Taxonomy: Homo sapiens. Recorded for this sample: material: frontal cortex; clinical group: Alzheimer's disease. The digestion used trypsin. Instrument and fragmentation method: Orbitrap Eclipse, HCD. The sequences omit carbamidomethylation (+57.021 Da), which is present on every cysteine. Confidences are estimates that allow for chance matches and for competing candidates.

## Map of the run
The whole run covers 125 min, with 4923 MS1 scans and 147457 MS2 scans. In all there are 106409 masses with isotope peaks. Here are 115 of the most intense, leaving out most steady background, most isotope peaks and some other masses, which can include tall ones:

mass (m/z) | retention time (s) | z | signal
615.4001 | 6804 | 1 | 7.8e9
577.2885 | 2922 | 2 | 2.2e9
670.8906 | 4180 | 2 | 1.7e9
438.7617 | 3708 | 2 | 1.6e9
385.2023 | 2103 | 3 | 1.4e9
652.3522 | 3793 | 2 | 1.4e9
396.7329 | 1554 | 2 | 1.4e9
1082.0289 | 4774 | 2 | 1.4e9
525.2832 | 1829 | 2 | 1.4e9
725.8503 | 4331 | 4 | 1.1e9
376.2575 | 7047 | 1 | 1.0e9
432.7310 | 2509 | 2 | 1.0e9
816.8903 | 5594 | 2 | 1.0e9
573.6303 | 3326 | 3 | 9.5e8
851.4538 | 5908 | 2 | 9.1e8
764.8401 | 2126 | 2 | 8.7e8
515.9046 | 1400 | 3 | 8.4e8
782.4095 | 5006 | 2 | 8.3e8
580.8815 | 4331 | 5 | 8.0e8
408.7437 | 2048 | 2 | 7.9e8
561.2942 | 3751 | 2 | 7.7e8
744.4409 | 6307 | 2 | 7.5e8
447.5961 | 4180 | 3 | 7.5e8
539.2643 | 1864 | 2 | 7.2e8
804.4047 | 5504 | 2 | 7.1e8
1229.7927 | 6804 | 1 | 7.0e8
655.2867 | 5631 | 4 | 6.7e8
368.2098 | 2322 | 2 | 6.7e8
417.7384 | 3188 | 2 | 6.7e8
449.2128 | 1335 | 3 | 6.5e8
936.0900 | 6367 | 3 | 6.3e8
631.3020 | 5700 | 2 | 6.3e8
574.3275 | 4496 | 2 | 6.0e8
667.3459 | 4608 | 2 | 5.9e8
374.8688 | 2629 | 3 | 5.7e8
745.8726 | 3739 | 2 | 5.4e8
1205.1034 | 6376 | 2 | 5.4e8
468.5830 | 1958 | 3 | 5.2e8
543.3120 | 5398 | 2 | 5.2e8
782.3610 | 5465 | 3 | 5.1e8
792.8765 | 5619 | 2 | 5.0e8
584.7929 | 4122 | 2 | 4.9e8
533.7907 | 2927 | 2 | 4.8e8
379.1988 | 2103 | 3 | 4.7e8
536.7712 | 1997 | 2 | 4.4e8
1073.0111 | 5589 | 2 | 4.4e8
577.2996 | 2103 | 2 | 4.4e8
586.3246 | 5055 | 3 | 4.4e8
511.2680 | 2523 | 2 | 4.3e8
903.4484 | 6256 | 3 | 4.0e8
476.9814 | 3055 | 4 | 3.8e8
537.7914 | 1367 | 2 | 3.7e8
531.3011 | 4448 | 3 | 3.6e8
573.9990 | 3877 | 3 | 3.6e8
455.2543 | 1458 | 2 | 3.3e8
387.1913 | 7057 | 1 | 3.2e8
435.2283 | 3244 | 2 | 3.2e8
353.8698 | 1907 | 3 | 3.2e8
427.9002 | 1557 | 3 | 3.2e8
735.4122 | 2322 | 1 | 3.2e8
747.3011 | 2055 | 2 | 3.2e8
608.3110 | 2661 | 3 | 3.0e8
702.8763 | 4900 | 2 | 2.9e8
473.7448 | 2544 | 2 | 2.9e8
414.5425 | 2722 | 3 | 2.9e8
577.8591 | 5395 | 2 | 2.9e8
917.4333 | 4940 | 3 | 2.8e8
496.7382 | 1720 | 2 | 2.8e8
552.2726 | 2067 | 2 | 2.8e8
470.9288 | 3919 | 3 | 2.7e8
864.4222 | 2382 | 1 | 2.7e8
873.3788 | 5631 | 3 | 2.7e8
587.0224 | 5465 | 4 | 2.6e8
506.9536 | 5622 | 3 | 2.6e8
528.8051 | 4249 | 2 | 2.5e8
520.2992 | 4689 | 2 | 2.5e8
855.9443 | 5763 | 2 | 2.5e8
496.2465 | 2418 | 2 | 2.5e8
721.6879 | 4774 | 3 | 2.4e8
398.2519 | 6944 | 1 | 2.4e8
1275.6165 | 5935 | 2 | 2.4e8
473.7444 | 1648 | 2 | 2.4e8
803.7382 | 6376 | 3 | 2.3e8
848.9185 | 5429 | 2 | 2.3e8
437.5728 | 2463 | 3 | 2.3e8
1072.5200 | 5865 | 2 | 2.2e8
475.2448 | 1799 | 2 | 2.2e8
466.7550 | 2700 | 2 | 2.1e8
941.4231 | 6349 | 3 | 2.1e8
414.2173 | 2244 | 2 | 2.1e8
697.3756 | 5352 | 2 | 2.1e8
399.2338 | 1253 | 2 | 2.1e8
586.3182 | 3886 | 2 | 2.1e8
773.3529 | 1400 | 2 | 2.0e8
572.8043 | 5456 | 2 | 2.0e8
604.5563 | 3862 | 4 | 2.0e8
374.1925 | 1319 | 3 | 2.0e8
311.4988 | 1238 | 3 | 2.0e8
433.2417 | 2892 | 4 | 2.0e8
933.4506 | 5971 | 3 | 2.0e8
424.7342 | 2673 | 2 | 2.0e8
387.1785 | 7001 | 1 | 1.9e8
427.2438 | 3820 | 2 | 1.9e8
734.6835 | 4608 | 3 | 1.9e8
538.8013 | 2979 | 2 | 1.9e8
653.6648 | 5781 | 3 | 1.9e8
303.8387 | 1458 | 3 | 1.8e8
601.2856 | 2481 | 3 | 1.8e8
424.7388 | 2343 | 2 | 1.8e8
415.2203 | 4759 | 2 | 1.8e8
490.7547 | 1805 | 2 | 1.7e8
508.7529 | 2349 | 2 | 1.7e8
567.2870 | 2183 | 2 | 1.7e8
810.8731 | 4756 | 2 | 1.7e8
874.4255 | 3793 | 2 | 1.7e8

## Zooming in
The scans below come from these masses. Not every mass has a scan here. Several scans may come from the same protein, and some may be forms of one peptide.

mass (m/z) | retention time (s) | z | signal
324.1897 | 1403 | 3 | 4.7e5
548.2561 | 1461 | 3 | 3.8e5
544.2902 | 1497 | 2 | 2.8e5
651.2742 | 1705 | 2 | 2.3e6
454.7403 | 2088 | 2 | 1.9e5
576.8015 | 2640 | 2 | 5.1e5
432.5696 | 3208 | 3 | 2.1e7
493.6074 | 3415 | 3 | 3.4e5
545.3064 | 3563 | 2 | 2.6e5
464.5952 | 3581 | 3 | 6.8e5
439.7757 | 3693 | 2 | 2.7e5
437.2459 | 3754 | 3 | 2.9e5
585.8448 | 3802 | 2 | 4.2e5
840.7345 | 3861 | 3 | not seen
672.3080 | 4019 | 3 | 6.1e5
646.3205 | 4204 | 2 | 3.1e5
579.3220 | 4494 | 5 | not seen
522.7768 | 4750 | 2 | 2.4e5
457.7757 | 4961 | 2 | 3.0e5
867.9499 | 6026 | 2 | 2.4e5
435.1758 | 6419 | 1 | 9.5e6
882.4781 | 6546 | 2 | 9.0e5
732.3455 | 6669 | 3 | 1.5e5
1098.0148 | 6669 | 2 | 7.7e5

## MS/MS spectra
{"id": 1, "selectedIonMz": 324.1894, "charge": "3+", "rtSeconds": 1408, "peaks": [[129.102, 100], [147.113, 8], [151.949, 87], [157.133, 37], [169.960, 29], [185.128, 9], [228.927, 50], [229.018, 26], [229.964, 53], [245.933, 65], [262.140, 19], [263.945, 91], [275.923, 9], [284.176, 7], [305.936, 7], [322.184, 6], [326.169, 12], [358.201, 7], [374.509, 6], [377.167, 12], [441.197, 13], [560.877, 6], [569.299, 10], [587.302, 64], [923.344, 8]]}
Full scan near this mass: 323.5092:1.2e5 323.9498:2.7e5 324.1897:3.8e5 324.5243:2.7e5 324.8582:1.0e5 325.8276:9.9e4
Putative IDs:
#1 ALAKPLDDK [0.99]
Source protein: MMS19 nucleotide excision repair protein homolog (MMS19, Q96T76)
Peaks accounted for: 129.102 [y1-H2O], 147.113 [y1], 157.133 [a2], 185.128 [b2], 262.140 [y2], 326.169 [int PLD], 358.201 [y6++], 377.167 [y3], 441.197 [int PLDD], 569.299 [y5-H2O], 587.302 [y5]

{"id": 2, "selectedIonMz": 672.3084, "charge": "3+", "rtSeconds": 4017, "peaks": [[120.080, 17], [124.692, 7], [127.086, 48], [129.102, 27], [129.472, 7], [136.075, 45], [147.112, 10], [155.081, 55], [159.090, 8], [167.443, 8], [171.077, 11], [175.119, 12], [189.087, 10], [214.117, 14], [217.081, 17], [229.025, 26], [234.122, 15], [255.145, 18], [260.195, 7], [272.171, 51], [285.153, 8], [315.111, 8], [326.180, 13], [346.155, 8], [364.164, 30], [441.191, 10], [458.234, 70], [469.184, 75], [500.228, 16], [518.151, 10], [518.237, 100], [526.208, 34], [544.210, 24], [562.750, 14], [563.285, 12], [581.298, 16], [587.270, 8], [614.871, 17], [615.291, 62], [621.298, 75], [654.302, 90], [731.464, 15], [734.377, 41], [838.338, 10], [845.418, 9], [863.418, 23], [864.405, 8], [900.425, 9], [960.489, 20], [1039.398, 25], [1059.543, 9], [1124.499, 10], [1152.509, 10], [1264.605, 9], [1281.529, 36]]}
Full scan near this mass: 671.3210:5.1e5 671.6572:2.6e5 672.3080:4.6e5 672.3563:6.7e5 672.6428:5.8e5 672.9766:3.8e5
Putative IDs:
#1 TDSFYHSSGGLELYGEPR [0.99]
Source protein: A-kinase anchor protein 9 (AKAP9, Q99996)
Peaks accounted for: 120.080 [imm. F], 136.075 [imm. Y], 175.119 [y1], 189.087 [a2], 217.081 [b2], 255.145 [y2-NH3], 272.171 [y2], 458.234 [y4], 621.298 [y5], 734.377 [y6], 838.338 [b7], 845.418 [y7-H2O], 863.418 [y7], 1039.398 [b10], 1124.499 [a11], 1152.509 [b11], 1264.605 [y12], 1281.529 [b12]

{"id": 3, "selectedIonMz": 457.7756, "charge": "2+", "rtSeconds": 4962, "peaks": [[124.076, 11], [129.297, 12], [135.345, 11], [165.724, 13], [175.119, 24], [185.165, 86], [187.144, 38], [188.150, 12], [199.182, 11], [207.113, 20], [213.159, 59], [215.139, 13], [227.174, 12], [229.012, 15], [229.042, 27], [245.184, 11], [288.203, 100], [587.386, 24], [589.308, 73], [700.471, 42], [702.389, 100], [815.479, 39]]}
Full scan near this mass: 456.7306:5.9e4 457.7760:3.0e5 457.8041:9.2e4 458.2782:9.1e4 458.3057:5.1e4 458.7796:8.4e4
Putative IDs:
#1 VLIWDIR [0.90]
Source protein: DDB1- and CUL4-associated factor 5 (DCAF5, Q96JK2)
Peaks accounted for: 175.119 [y1], 185.165 [a2], 199.182 [int LI-CO], 213.159 [b2], 227.174 [int LI], 288.203 [y2], 589.308 [y4], 702.389 [y5], 815.479 [y6]

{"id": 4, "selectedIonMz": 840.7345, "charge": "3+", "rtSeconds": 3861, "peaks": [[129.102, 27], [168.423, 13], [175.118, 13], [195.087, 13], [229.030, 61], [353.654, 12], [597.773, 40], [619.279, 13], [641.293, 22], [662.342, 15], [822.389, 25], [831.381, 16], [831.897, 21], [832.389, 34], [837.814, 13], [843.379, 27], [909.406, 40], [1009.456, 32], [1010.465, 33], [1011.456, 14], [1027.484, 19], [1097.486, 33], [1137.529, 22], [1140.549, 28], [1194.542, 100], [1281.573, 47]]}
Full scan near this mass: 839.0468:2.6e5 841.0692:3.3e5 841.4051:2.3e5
Putative IDs:
#1 LTGQQGEEPSLVSPSTSCGSLTER [0.90]
Source protein: A-kinase anchor protein 9 (AKAP9, Q99996)
Peaks accounted for: 175.118 [y1], 597.773 [y11++], 641.293 [y12++], 662.342 [y6], 822.389 [y7], 843.379 [b8], 909.406 [y8], 1009.456 [b10-H2O], 1010.465 [y9], 1027.484 [b10], 1097.486 [y10], 1140.549 [b11], 1194.542 [y11], 1281.573 [y12]

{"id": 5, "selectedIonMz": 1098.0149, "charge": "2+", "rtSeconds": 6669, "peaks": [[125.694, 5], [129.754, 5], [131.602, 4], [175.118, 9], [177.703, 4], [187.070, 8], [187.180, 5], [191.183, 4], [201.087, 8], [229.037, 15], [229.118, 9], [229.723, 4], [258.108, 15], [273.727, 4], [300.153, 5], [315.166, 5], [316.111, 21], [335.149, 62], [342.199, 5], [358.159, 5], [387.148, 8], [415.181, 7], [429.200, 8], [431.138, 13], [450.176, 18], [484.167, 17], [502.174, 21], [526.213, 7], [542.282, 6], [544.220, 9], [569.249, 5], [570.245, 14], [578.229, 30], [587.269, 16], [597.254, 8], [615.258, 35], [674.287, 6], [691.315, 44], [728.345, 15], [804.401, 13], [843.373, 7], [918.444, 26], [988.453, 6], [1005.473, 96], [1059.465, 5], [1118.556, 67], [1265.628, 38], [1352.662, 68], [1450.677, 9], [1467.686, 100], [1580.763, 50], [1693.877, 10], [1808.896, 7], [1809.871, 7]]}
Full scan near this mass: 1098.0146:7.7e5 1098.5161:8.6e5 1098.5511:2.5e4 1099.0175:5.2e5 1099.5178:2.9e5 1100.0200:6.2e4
Putative IDs:
#1 ADAEDLLDSFLSNILQDCR [0.99]
Source protein: MMS19 nucleotide excision repair protein homolog (MMS19, Q96T76)
Peaks accounted for: 175.118 [y1], 187.070 [b2], 201.087 [int AE], 229.118 [int DL], 258.108 [b3], 315.166 [int LSN], 316.111 [int DAE], 335.149 [y2], 342.199 [int DLL], 358.159 [int EDL], 387.148 [b4], 429.200 [int AEDL], 431.138 [int DAED], 450.176 [y3], 484.167 [b5-H2O], 502.174 [b5], 578.229 [y4], 587.269 [a6], 597.254 [b6-H2O], 615.258 [b6], 674.287 [y5-NH3], 691.315 [y5], 728.345 [b7], 804.401 [y6], 843.373 [b8], 918.444 [y7], 988.453 [y8-NH3], 1005.473 [y8], 1059.465 [b10-H2O], 1118.556 [y9], 1265.628 [y10], 1352.662 [y11], 1450.677 [y12-NH3], 1467.686 [y12], 1580.763 [y13], 1693.877 [y14], 1808.896 [y15]

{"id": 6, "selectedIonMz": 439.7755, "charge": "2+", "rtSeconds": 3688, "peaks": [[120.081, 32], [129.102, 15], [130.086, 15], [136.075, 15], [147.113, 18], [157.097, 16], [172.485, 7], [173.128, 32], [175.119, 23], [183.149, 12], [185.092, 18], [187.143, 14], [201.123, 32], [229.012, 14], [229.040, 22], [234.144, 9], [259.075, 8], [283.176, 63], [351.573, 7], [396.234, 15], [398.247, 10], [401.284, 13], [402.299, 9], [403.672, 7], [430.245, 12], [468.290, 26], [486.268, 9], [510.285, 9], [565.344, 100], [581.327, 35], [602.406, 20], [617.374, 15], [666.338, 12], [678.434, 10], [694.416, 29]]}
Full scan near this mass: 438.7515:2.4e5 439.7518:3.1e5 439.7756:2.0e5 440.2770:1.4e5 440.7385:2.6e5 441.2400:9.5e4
Putative IDs:
#1 SLIPPVPR [0.95]
Source protein: Vexin (VXN, Q8TAG6)
Peaks accounted for: 173.128 [a2], 175.119 [y1], 201.123 [b2], 283.176 [y5++], 468.290 [y4], 565.344 [y5], 678.434 [y6]

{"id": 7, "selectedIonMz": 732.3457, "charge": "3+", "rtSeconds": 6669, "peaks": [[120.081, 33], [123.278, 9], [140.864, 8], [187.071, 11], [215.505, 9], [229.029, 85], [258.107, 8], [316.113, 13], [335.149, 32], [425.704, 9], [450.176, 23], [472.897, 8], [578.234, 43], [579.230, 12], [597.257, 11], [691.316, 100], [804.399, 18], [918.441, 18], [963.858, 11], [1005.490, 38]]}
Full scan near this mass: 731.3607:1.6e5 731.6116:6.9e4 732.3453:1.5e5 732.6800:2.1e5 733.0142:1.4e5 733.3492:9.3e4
Same neutral mass as scan 5, at another charge and at about the same time. Shared peaks include that scan's b2, b3, y2, y3, y4, y5, y6 and y7.
Putative IDs:
#1 ADAEDLLDSFLSNILQDCR [0.99]
Source protein: MMS19 nucleotide excision repair protein homolog (MMS19, Q96T76)
Peaks accounted for: 120.081 [imm. F], 187.071 [b2], 258.107 [b3], 316.113 [int DAE], 335.149 [y2], 450.176 [y3], 578.234 [y4], 597.257 [b6-H2O], 691.316 [y5], 804.399 [y6], 918.441 [y7]

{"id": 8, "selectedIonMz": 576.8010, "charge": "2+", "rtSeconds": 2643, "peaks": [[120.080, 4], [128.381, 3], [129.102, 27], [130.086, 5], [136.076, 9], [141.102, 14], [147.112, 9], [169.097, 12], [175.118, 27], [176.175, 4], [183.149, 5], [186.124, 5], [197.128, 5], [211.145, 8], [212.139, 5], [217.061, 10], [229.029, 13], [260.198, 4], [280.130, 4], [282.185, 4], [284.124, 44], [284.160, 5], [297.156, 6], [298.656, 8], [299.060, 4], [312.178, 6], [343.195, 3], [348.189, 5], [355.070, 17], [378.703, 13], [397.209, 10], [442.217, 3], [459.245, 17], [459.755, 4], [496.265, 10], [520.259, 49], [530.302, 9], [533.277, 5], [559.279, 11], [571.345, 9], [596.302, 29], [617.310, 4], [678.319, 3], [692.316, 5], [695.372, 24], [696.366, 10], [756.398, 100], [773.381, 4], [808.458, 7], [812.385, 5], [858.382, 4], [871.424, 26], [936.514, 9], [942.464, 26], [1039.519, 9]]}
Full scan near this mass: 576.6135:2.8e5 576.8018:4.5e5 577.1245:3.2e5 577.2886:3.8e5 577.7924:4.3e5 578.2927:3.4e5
Putative IDs:
#1 IPADPEAGGIGR [0.99]
Source protein: DDB1- and CUL4-associated factor 5 (DCAF5, Q96JK2)
Peaks accounted for: 141.102 [int PA-CO], 169.097 [int PA], 175.118 [y1], 183.149 [a2], 211.145 [b2], 282.185 [b3], 284.124 [int PAD], 378.703 [y8++], 397.209 [b4], 520.259 [y11++], 530.302 [y6], 756.398 [y8], 871.424 [y9], 942.464 [y10], 1039.519 [y11]

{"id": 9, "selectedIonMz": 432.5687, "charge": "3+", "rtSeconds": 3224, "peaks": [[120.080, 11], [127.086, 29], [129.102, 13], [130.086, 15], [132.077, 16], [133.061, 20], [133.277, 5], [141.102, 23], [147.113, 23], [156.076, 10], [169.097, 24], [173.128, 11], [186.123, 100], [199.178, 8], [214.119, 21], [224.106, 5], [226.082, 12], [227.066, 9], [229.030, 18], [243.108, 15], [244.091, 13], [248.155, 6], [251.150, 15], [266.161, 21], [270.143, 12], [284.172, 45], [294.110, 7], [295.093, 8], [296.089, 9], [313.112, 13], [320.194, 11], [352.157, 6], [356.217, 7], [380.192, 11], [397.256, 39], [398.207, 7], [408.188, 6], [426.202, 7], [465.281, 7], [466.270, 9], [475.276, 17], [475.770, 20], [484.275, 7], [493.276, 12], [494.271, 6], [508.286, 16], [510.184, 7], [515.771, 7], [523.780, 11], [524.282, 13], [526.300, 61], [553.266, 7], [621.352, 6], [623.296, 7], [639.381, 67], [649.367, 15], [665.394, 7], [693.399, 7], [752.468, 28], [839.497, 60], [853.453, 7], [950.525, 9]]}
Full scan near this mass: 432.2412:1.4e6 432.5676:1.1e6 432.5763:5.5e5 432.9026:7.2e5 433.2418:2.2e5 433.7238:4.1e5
Putative IDs:
#1 ELIDWLIEHK [0.60]
#2 ELIDWLEIHK [0.10]
The order of two neighbouring residues is in doubt.
Source protein: DEP domain-containing mTOR-interacting protein (DEPTOR, Q8TB45), if the peptide is right
Peaks accounted for, assuming the first: 129.102 [y1-H2O], 130.086 [y1-NH3], 147.113 [y1], 266.161 [y2-H2O], 284.172 [y2], 320.194 [y5++], 356.217 [b3], 380.192 [int IEH], 493.276 [int LIEH], 508.286 [y4-H2O], 526.300 [y4], 639.381 [y5]

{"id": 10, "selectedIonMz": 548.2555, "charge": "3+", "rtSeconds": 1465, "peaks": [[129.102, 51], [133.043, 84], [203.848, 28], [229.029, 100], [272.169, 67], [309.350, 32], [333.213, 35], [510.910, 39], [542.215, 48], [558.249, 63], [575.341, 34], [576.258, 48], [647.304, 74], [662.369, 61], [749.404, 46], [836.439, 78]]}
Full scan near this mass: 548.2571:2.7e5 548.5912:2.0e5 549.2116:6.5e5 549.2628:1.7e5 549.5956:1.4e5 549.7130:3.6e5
Putative IDs:
#1 KSSDASACSSSEISVK [0.90]
Source protein: Isoform 5 of cAMP-dependent protein kinase catalytic subunit beta (PRKACB, P22694-5)
Peaks accounted for: 129.102 [y1-H2O], 133.043 [imm. C(cam)], 333.213 [y3], 558.249 [b6-H2O], 575.341 [y5], 576.258 [b6], 647.304 [b7], 662.369 [y6], 749.404 [y7], 836.439 [y8]

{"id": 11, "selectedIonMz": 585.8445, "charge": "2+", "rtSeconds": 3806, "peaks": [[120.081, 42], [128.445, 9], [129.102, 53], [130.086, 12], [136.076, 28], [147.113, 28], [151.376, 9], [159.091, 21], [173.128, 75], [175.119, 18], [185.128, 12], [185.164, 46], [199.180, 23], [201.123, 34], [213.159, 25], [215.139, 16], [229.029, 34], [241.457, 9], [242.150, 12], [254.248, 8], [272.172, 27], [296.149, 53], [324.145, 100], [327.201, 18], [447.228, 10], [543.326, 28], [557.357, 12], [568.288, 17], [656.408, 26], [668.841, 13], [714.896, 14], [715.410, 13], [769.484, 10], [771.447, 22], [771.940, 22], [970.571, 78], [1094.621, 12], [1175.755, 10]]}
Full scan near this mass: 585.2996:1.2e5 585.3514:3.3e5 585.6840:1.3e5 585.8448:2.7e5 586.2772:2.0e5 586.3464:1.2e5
Putative IDs:
#1 TVSNLILTGPR [0.99]
Source protein: DEP domain-containing mTOR-interacting protein (DEPTOR, Q8TB45)
Peaks accounted for: 173.128 [a2], 175.119 [y1], 201.123 [b2], 272.172 [y2], 543.326 [y5], 656.408 [y6], 769.484 [y7], 970.571 [y9]

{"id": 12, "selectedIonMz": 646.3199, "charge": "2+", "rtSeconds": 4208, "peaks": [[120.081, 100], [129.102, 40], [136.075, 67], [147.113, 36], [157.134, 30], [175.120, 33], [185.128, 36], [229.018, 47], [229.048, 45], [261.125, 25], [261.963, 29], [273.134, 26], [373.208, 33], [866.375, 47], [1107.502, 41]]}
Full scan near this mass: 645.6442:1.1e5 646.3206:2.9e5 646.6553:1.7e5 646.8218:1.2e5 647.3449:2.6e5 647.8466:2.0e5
Putative IDs:
#1 ALAGLAFCDPEK [0.90]
Source protein: Up-regulator of cell proliferation (URGCP, Q8TCY9)
Peaks accounted for: 120.081 [imm. F], 129.102 [y1-H2O], 147.113 [y1], 157.134 [a2], 185.128 [b2], 373.208 [y3], 866.375 [y7], 1107.502 [y10]

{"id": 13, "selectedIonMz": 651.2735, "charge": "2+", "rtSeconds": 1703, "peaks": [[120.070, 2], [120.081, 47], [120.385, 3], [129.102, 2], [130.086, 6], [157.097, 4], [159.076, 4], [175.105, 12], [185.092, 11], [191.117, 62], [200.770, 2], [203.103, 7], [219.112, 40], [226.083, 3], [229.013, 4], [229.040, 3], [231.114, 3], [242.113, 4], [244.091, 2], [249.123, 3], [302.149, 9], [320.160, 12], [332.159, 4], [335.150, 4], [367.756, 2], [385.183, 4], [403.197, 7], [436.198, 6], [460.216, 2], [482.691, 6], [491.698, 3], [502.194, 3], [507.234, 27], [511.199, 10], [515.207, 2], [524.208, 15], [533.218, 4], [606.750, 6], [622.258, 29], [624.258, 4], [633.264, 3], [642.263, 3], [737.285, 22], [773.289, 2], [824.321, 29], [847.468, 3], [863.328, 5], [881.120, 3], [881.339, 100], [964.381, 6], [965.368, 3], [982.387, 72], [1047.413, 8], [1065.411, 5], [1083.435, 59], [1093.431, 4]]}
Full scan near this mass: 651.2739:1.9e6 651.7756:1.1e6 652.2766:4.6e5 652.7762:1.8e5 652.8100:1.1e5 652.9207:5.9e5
Putative IDs:
#1 AFTTGSDDATCR [0.99]
Source protein: Guanine nucleotide-binding protein G(I)/G(S)/G(T) subunit beta-2 (GNB2, P62879)
Peaks accounted for: 120.081 [imm. F], 159.076 [int TG], 185.092 [int TT-H2O], 191.117 [a2], 203.103 [int TT], 219.112 [b2], 231.114 [int FT-H2O], 249.123 [int FT], 302.149 [b3-H2O], 320.160 [b3], 335.150 [y2], 403.197 [b4-H2O], 436.198 [y3], 460.216 [b5-H2O], 482.691 [y9-H2O++], 491.698 [y9++], 507.234 [y4], 533.218 [y10-H2O++], 606.750 [y11-H2O++], 622.258 [y5], 642.263 [precursor-H2O++], 737.285 [y6], 824.321 [y7], 863.328 [y8-H2O], 881.339 [y8], 964.381 [y9-H2O], 965.368 [y9-NH3], 982.387 [y9], 1083.435 [y10]

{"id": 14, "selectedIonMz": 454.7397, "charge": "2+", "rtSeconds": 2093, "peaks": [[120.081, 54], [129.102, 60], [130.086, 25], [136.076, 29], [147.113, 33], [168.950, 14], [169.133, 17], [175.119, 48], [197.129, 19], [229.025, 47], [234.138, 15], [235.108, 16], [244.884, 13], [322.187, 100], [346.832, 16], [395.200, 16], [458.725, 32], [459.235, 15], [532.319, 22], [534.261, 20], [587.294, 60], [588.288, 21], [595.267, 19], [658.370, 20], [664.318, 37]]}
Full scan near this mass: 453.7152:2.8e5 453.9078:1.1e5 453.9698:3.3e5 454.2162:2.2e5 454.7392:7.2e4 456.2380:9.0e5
Putative IDs: none found

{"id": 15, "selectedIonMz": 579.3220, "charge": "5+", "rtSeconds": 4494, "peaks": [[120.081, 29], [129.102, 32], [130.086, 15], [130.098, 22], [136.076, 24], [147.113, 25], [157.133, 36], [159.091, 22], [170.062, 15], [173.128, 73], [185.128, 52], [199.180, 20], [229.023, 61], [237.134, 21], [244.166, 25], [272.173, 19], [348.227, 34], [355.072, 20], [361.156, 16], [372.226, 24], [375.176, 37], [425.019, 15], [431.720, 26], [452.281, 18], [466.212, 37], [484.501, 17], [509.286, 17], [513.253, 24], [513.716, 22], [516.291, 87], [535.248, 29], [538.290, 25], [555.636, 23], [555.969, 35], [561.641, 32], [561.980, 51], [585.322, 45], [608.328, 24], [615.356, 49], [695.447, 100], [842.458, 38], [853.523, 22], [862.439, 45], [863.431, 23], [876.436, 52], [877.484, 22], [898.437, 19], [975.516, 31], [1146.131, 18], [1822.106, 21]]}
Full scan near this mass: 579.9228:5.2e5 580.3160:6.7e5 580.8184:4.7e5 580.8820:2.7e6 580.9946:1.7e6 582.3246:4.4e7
Putative IDs:
#1 RGDHPWIPKPVQISAASQASAPILGAPK [0.90]
Source protein: Microtubule-associated protein 6 (MAP6, Q96JE9)
Peaks accounted for: 129.102 [y1-H2O], 130.086 [y1-NH3], 147.113 [y1], 159.091 [imm. W], 244.166 [y2], 348.227 [y7++], 372.226 [y4], 375.176 [b6++], 431.720 [b7++], 466.212 [b4], 561.641 [b15+++], 561.980 [b15+++ iso1], 585.322 [b16+++], 695.447 [y7], 853.523 [y9], 862.439 [b7], 877.484 [b16++]

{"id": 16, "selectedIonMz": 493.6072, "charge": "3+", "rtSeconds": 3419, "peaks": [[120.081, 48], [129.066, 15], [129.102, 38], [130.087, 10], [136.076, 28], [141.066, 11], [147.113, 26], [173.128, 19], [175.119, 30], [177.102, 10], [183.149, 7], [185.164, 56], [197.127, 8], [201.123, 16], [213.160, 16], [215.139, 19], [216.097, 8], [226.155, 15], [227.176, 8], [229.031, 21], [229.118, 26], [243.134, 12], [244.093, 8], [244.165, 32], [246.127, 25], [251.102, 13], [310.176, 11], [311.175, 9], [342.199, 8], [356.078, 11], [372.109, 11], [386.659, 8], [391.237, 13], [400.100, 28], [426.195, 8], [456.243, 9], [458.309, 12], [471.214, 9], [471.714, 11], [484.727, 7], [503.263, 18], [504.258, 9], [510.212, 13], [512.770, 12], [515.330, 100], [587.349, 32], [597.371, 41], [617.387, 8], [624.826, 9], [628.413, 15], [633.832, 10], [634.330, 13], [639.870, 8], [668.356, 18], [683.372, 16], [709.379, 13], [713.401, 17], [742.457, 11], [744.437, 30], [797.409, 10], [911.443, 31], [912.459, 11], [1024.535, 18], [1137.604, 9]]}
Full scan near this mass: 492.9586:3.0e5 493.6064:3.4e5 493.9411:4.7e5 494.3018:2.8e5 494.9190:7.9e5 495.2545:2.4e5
Putative IDs:
#1 IVELLNETEKYK [0.99]
Source protein: A-kinase anchor protein 9 (AKAP9, Q99996)
Peaks accounted for: 129.102 [y1-H2O], 130.087 [y1-NH3], 136.076 [imm. Y], 147.113 [y1], 185.164 [a2], 213.160 [b2], 310.176 [y2], 342.199 [b3], 504.258 [y8-NH3++], 512.770 [y8++], 624.826 [y10-H2O++], 633.832 [y10++], 634.330 [y10++ iso1], 668.356 [y5], 683.372 [y11++], 797.409 [y6], 911.443 [y7], 1024.535 [y8], 1137.604 [y9]

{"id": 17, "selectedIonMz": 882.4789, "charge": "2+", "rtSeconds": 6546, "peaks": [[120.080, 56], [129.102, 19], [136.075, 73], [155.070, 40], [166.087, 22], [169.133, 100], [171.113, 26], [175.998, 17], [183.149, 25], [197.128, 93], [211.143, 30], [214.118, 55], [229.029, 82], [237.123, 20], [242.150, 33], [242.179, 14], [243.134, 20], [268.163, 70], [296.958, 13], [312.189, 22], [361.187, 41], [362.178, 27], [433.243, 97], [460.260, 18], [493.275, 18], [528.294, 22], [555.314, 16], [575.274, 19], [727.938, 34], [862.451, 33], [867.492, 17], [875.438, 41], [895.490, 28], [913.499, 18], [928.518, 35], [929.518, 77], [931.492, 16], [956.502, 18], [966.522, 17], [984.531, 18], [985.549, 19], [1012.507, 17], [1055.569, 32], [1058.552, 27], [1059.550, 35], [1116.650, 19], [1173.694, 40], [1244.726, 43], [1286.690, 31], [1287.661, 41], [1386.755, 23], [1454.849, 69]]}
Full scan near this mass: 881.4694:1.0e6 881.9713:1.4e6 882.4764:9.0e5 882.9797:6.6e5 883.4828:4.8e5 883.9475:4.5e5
Putative IDs:
#1 VAALEASGTLAALYPVAF [0.99]
Source protein: MMS19 nucleotide excision repair protein homolog (MMS19, Q96T76)
Peaks accounted for: 120.080 [imm. F], 136.075 [imm. Y], 166.087 [y1], 171.113 [b2], 237.123 [y2], 242.150 [b3], 268.163 [int PVA], 433.243 [y4], 555.314 [b6], 895.490 [b10-H2O], 913.499 [b10], 966.522 [b11-H2O], 984.531 [b11], 1055.569 [b12]

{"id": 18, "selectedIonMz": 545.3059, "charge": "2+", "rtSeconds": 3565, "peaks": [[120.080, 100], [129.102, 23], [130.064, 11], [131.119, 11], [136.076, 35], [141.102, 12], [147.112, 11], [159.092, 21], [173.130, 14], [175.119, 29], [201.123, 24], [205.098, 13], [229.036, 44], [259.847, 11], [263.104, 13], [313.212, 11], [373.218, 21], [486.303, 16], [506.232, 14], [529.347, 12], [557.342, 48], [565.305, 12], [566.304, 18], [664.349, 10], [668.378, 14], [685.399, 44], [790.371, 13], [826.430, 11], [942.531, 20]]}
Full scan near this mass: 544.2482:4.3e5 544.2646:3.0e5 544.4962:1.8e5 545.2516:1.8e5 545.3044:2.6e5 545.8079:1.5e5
Putative IDs:
#1 FGSLQALPTR [0.99]
Source protein: Lysosomal-trafficking regulator (LYST, Q99698)
Peaks accounted for: 120.080 [imm. F], 173.130 [int SL-CO], 175.119 [y1], 201.123 [int SL], 205.098 [b2], 373.218 [y3], 486.303 [y4], 557.342 [y5], 668.378 [y6-NH3], 685.399 [y6], 942.531 [y9]

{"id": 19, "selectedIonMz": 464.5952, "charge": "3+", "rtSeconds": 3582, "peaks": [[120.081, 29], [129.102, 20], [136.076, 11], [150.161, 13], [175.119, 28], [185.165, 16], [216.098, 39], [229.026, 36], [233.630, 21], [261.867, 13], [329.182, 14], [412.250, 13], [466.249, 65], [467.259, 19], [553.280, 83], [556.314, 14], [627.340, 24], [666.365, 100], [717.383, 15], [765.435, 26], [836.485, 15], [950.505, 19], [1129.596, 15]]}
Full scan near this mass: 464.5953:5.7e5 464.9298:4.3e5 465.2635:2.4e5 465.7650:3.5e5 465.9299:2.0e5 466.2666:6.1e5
Putative IDs:
#1 SQLLNAVLSPGHR [0.99]
Source protein: Up-regulator of cell proliferation (URGCP, Q8TCY9)
Peaks accounted for: 175.119 [y1], 216.098 [b2], 233.630 [y4++], 329.182 [b3], 466.249 [y4], 553.280 [y5], 556.314 [b5], 627.340 [b6], 666.365 [y6], 765.435 [y7], 836.485 [y8], 950.505 [y9]

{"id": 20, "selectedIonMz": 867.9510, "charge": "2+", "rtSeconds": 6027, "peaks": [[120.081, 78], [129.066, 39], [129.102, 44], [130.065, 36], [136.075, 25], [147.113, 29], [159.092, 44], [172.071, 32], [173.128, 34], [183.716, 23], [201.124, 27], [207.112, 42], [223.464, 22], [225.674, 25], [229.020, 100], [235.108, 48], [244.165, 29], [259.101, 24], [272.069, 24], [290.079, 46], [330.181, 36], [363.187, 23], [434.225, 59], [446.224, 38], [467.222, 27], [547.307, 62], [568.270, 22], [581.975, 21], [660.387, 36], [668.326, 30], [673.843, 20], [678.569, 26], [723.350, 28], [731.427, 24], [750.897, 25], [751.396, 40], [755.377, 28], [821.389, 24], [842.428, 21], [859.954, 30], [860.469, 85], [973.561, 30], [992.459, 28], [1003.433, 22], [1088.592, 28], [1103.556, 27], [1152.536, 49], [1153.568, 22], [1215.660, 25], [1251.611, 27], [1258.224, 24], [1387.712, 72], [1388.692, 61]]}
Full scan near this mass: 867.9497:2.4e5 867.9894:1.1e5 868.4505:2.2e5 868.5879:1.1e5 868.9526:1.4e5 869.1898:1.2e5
Putative IDs:
#1 FSLN[Deamidated]GGANIEAIIASEK [0.90]
#2 FSLNGGAN[Deamidated]IEAIIASEK [0.05]
Same sequence; the site is what is uncertain.
Source protein: A-kinase anchor protein 9 (AKAP9, Q99996)
Peaks accounted for, assuming the first: 120.081 [imm. F], 129.102 [y1-H2O], 147.113 [y1], 207.112 [a2], 235.108 [b2], 330.181 [b3-H2O], 363.187 [y3], 434.225 [y4], 547.307 [y5], 660.387 [y6], 731.427 [y7], 750.897 [y15++], 751.396 [y15++ iso1], 860.469 [y8], 973.561 [y9], 1215.660 [y12], 1387.712 [y14]

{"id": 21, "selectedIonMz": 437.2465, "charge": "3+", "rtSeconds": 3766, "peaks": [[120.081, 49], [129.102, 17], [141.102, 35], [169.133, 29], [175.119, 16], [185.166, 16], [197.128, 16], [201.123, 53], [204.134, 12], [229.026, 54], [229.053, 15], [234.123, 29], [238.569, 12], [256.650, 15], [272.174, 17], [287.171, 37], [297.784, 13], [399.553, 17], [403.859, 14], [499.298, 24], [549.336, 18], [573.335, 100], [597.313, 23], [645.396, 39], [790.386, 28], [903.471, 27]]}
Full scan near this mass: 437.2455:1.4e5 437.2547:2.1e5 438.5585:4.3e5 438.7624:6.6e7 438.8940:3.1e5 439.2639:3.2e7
Putative IDs:
#1 LPPVLYDIHSR [0.75]
Source protein: DDB1- and CUL4-associated factor 5 (DCAF5, Q96JK2), if the peptide is right
Peaks accounted for: 175.119 [y1], 256.650 [y4++], 399.553 [y10+++], 790.386 [y6], 903.471 [y7]

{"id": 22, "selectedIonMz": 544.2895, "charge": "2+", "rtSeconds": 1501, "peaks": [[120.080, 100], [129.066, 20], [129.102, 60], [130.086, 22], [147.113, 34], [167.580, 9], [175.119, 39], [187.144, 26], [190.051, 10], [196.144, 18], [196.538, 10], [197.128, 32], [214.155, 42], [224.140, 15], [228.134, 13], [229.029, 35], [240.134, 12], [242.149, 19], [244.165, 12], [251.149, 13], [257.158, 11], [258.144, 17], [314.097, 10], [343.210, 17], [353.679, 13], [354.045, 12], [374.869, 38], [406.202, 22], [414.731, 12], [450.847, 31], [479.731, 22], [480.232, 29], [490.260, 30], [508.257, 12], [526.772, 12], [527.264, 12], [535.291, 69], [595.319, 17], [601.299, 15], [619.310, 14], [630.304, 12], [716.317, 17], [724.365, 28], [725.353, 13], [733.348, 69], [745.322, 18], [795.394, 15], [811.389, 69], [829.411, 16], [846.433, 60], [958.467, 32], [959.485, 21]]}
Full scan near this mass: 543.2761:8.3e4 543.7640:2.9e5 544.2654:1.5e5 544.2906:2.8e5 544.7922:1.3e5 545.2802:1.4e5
Putative IDs:
#1 QLLNESQQK [0.95]
Source protein: A-kinase anchor protein 9 (AKAP9, Q99996)
Peaks accounted for: 129.102 [y1-H2O], 130.086 [y1-NH3], 147.113 [y1], 214.155 [a2], 224.140 [b2-H2O], 242.149 [b2], 258.144 [y2-NH3], 490.260 [y4], 535.291 [precursor-H2O++], 601.299 [y5-H2O], 619.310 [y5], 716.317 [y6-NH3], 733.348 [y6], 795.394 [b7-H2O], 829.411 [y7-NH3], 846.433 [y7]

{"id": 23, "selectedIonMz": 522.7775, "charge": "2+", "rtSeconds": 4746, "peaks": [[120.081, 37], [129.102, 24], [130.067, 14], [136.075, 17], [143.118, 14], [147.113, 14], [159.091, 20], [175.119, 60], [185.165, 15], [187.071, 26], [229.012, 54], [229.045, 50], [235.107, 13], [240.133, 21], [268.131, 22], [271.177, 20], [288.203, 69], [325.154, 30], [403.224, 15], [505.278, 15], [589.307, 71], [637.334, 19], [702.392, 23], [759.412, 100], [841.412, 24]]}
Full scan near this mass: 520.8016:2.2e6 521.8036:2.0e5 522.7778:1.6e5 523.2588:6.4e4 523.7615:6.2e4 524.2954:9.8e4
Putative IDs:
#1 EGVGLWDIR [0.99]
Source protein: DDB1- and CUL4-associated factor 5 (DCAF5, Q96JK2)
Peaks accounted for: 159.091 [imm. W], 175.119 [y1], 187.071 [b2], 268.131 [b3-H2O], 271.177 [y2-NH3], 288.203 [y2], 325.154 [b4-H2O], 403.224 [y3], 589.307 [y4], 702.392 [y5], 759.412 [y6]

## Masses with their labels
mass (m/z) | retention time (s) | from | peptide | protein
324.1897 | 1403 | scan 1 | ALAKPLDDK | MMS19
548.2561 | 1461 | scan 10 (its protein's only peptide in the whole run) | KSSDASACSSSEISVK | PRKACB (rests on one peptide)
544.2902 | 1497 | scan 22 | QLLNESQQK | AKAP9
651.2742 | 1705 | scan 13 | AFTTGSDDATCR | GNB2
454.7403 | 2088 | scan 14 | not assigned | -
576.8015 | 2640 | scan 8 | IPADPEAGGIGR | DCAF5
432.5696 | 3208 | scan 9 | ELIDWLIEHK (uncertain) | DEPTOR, if the peptide is right
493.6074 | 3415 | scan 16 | IVELLNETEKYK | AKAP9
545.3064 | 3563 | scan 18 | FGSLQALPTR | LYST
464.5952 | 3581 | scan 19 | SQLLNAVLSPGHR | URGCP
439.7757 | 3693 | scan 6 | SLIPPVPR | VXN
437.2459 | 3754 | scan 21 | LPPVLYDIHSR (uncertain) | DCAF5, if the peptide is right
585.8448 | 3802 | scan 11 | TVSNLILTGPR | DEPTOR
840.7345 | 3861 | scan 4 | LTGQQGEEPSLVSPSTSCGSLTER | AKAP9
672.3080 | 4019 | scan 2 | TDSFYHSSGGLELYGEPR | AKAP9
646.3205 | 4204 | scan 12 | ALAGLAFCDPEK | URGCP
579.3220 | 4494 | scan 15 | RGDHPWIPKPVQISAASQASAPILGAPK | MAP6
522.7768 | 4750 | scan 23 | EGVGLWDIR | DCAF5
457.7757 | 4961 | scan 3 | VLIWDIR | DCAF5
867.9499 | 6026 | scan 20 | FSLN[Deamidated]GGANIEAIIASEK (site uncertain) | AKAP9
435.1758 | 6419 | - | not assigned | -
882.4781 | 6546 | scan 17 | VAALEASGTLAALYPVAF | MMS19
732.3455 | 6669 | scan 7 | ADAEDLLDSFLSNILQDCR | MMS19
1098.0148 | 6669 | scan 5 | ADAEDLLDSFLSNILQDCR | MMS19

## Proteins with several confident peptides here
- Scans 1, 5, 7 and 17: 3 peptides of MMS19 nucleotide excision repair protein homolog (MMS19, Q96T76). These scans cover residues 339-357, 504-521 and 999-1007 of its 1030 residues.
- Scans 2, 4, 16, 20 and 22: 5 peptides of A-kinase anchor protein 9 (AKAP9, Q99996). These scans cover residues 3268-3276, 3359-3370, 3564-3587, 3636-3652 and 3810-3827 of its 3907 residues.
- Scans 3, 8 and 23: 3 peptides of DDB1- and CUL4-associated factor 5 (DCAF5, Q96JK2). These scans cover residues 167-173, 210-218 and 309-320 of its 942 residues. Scan 21 may belong here too.
- Scans 12 and 19: 2 peptides of Up-regulator of cell proliferation (URGCP, Q8TCY9). These scans cover residues 276-288 and 861-872 of its 931 residues.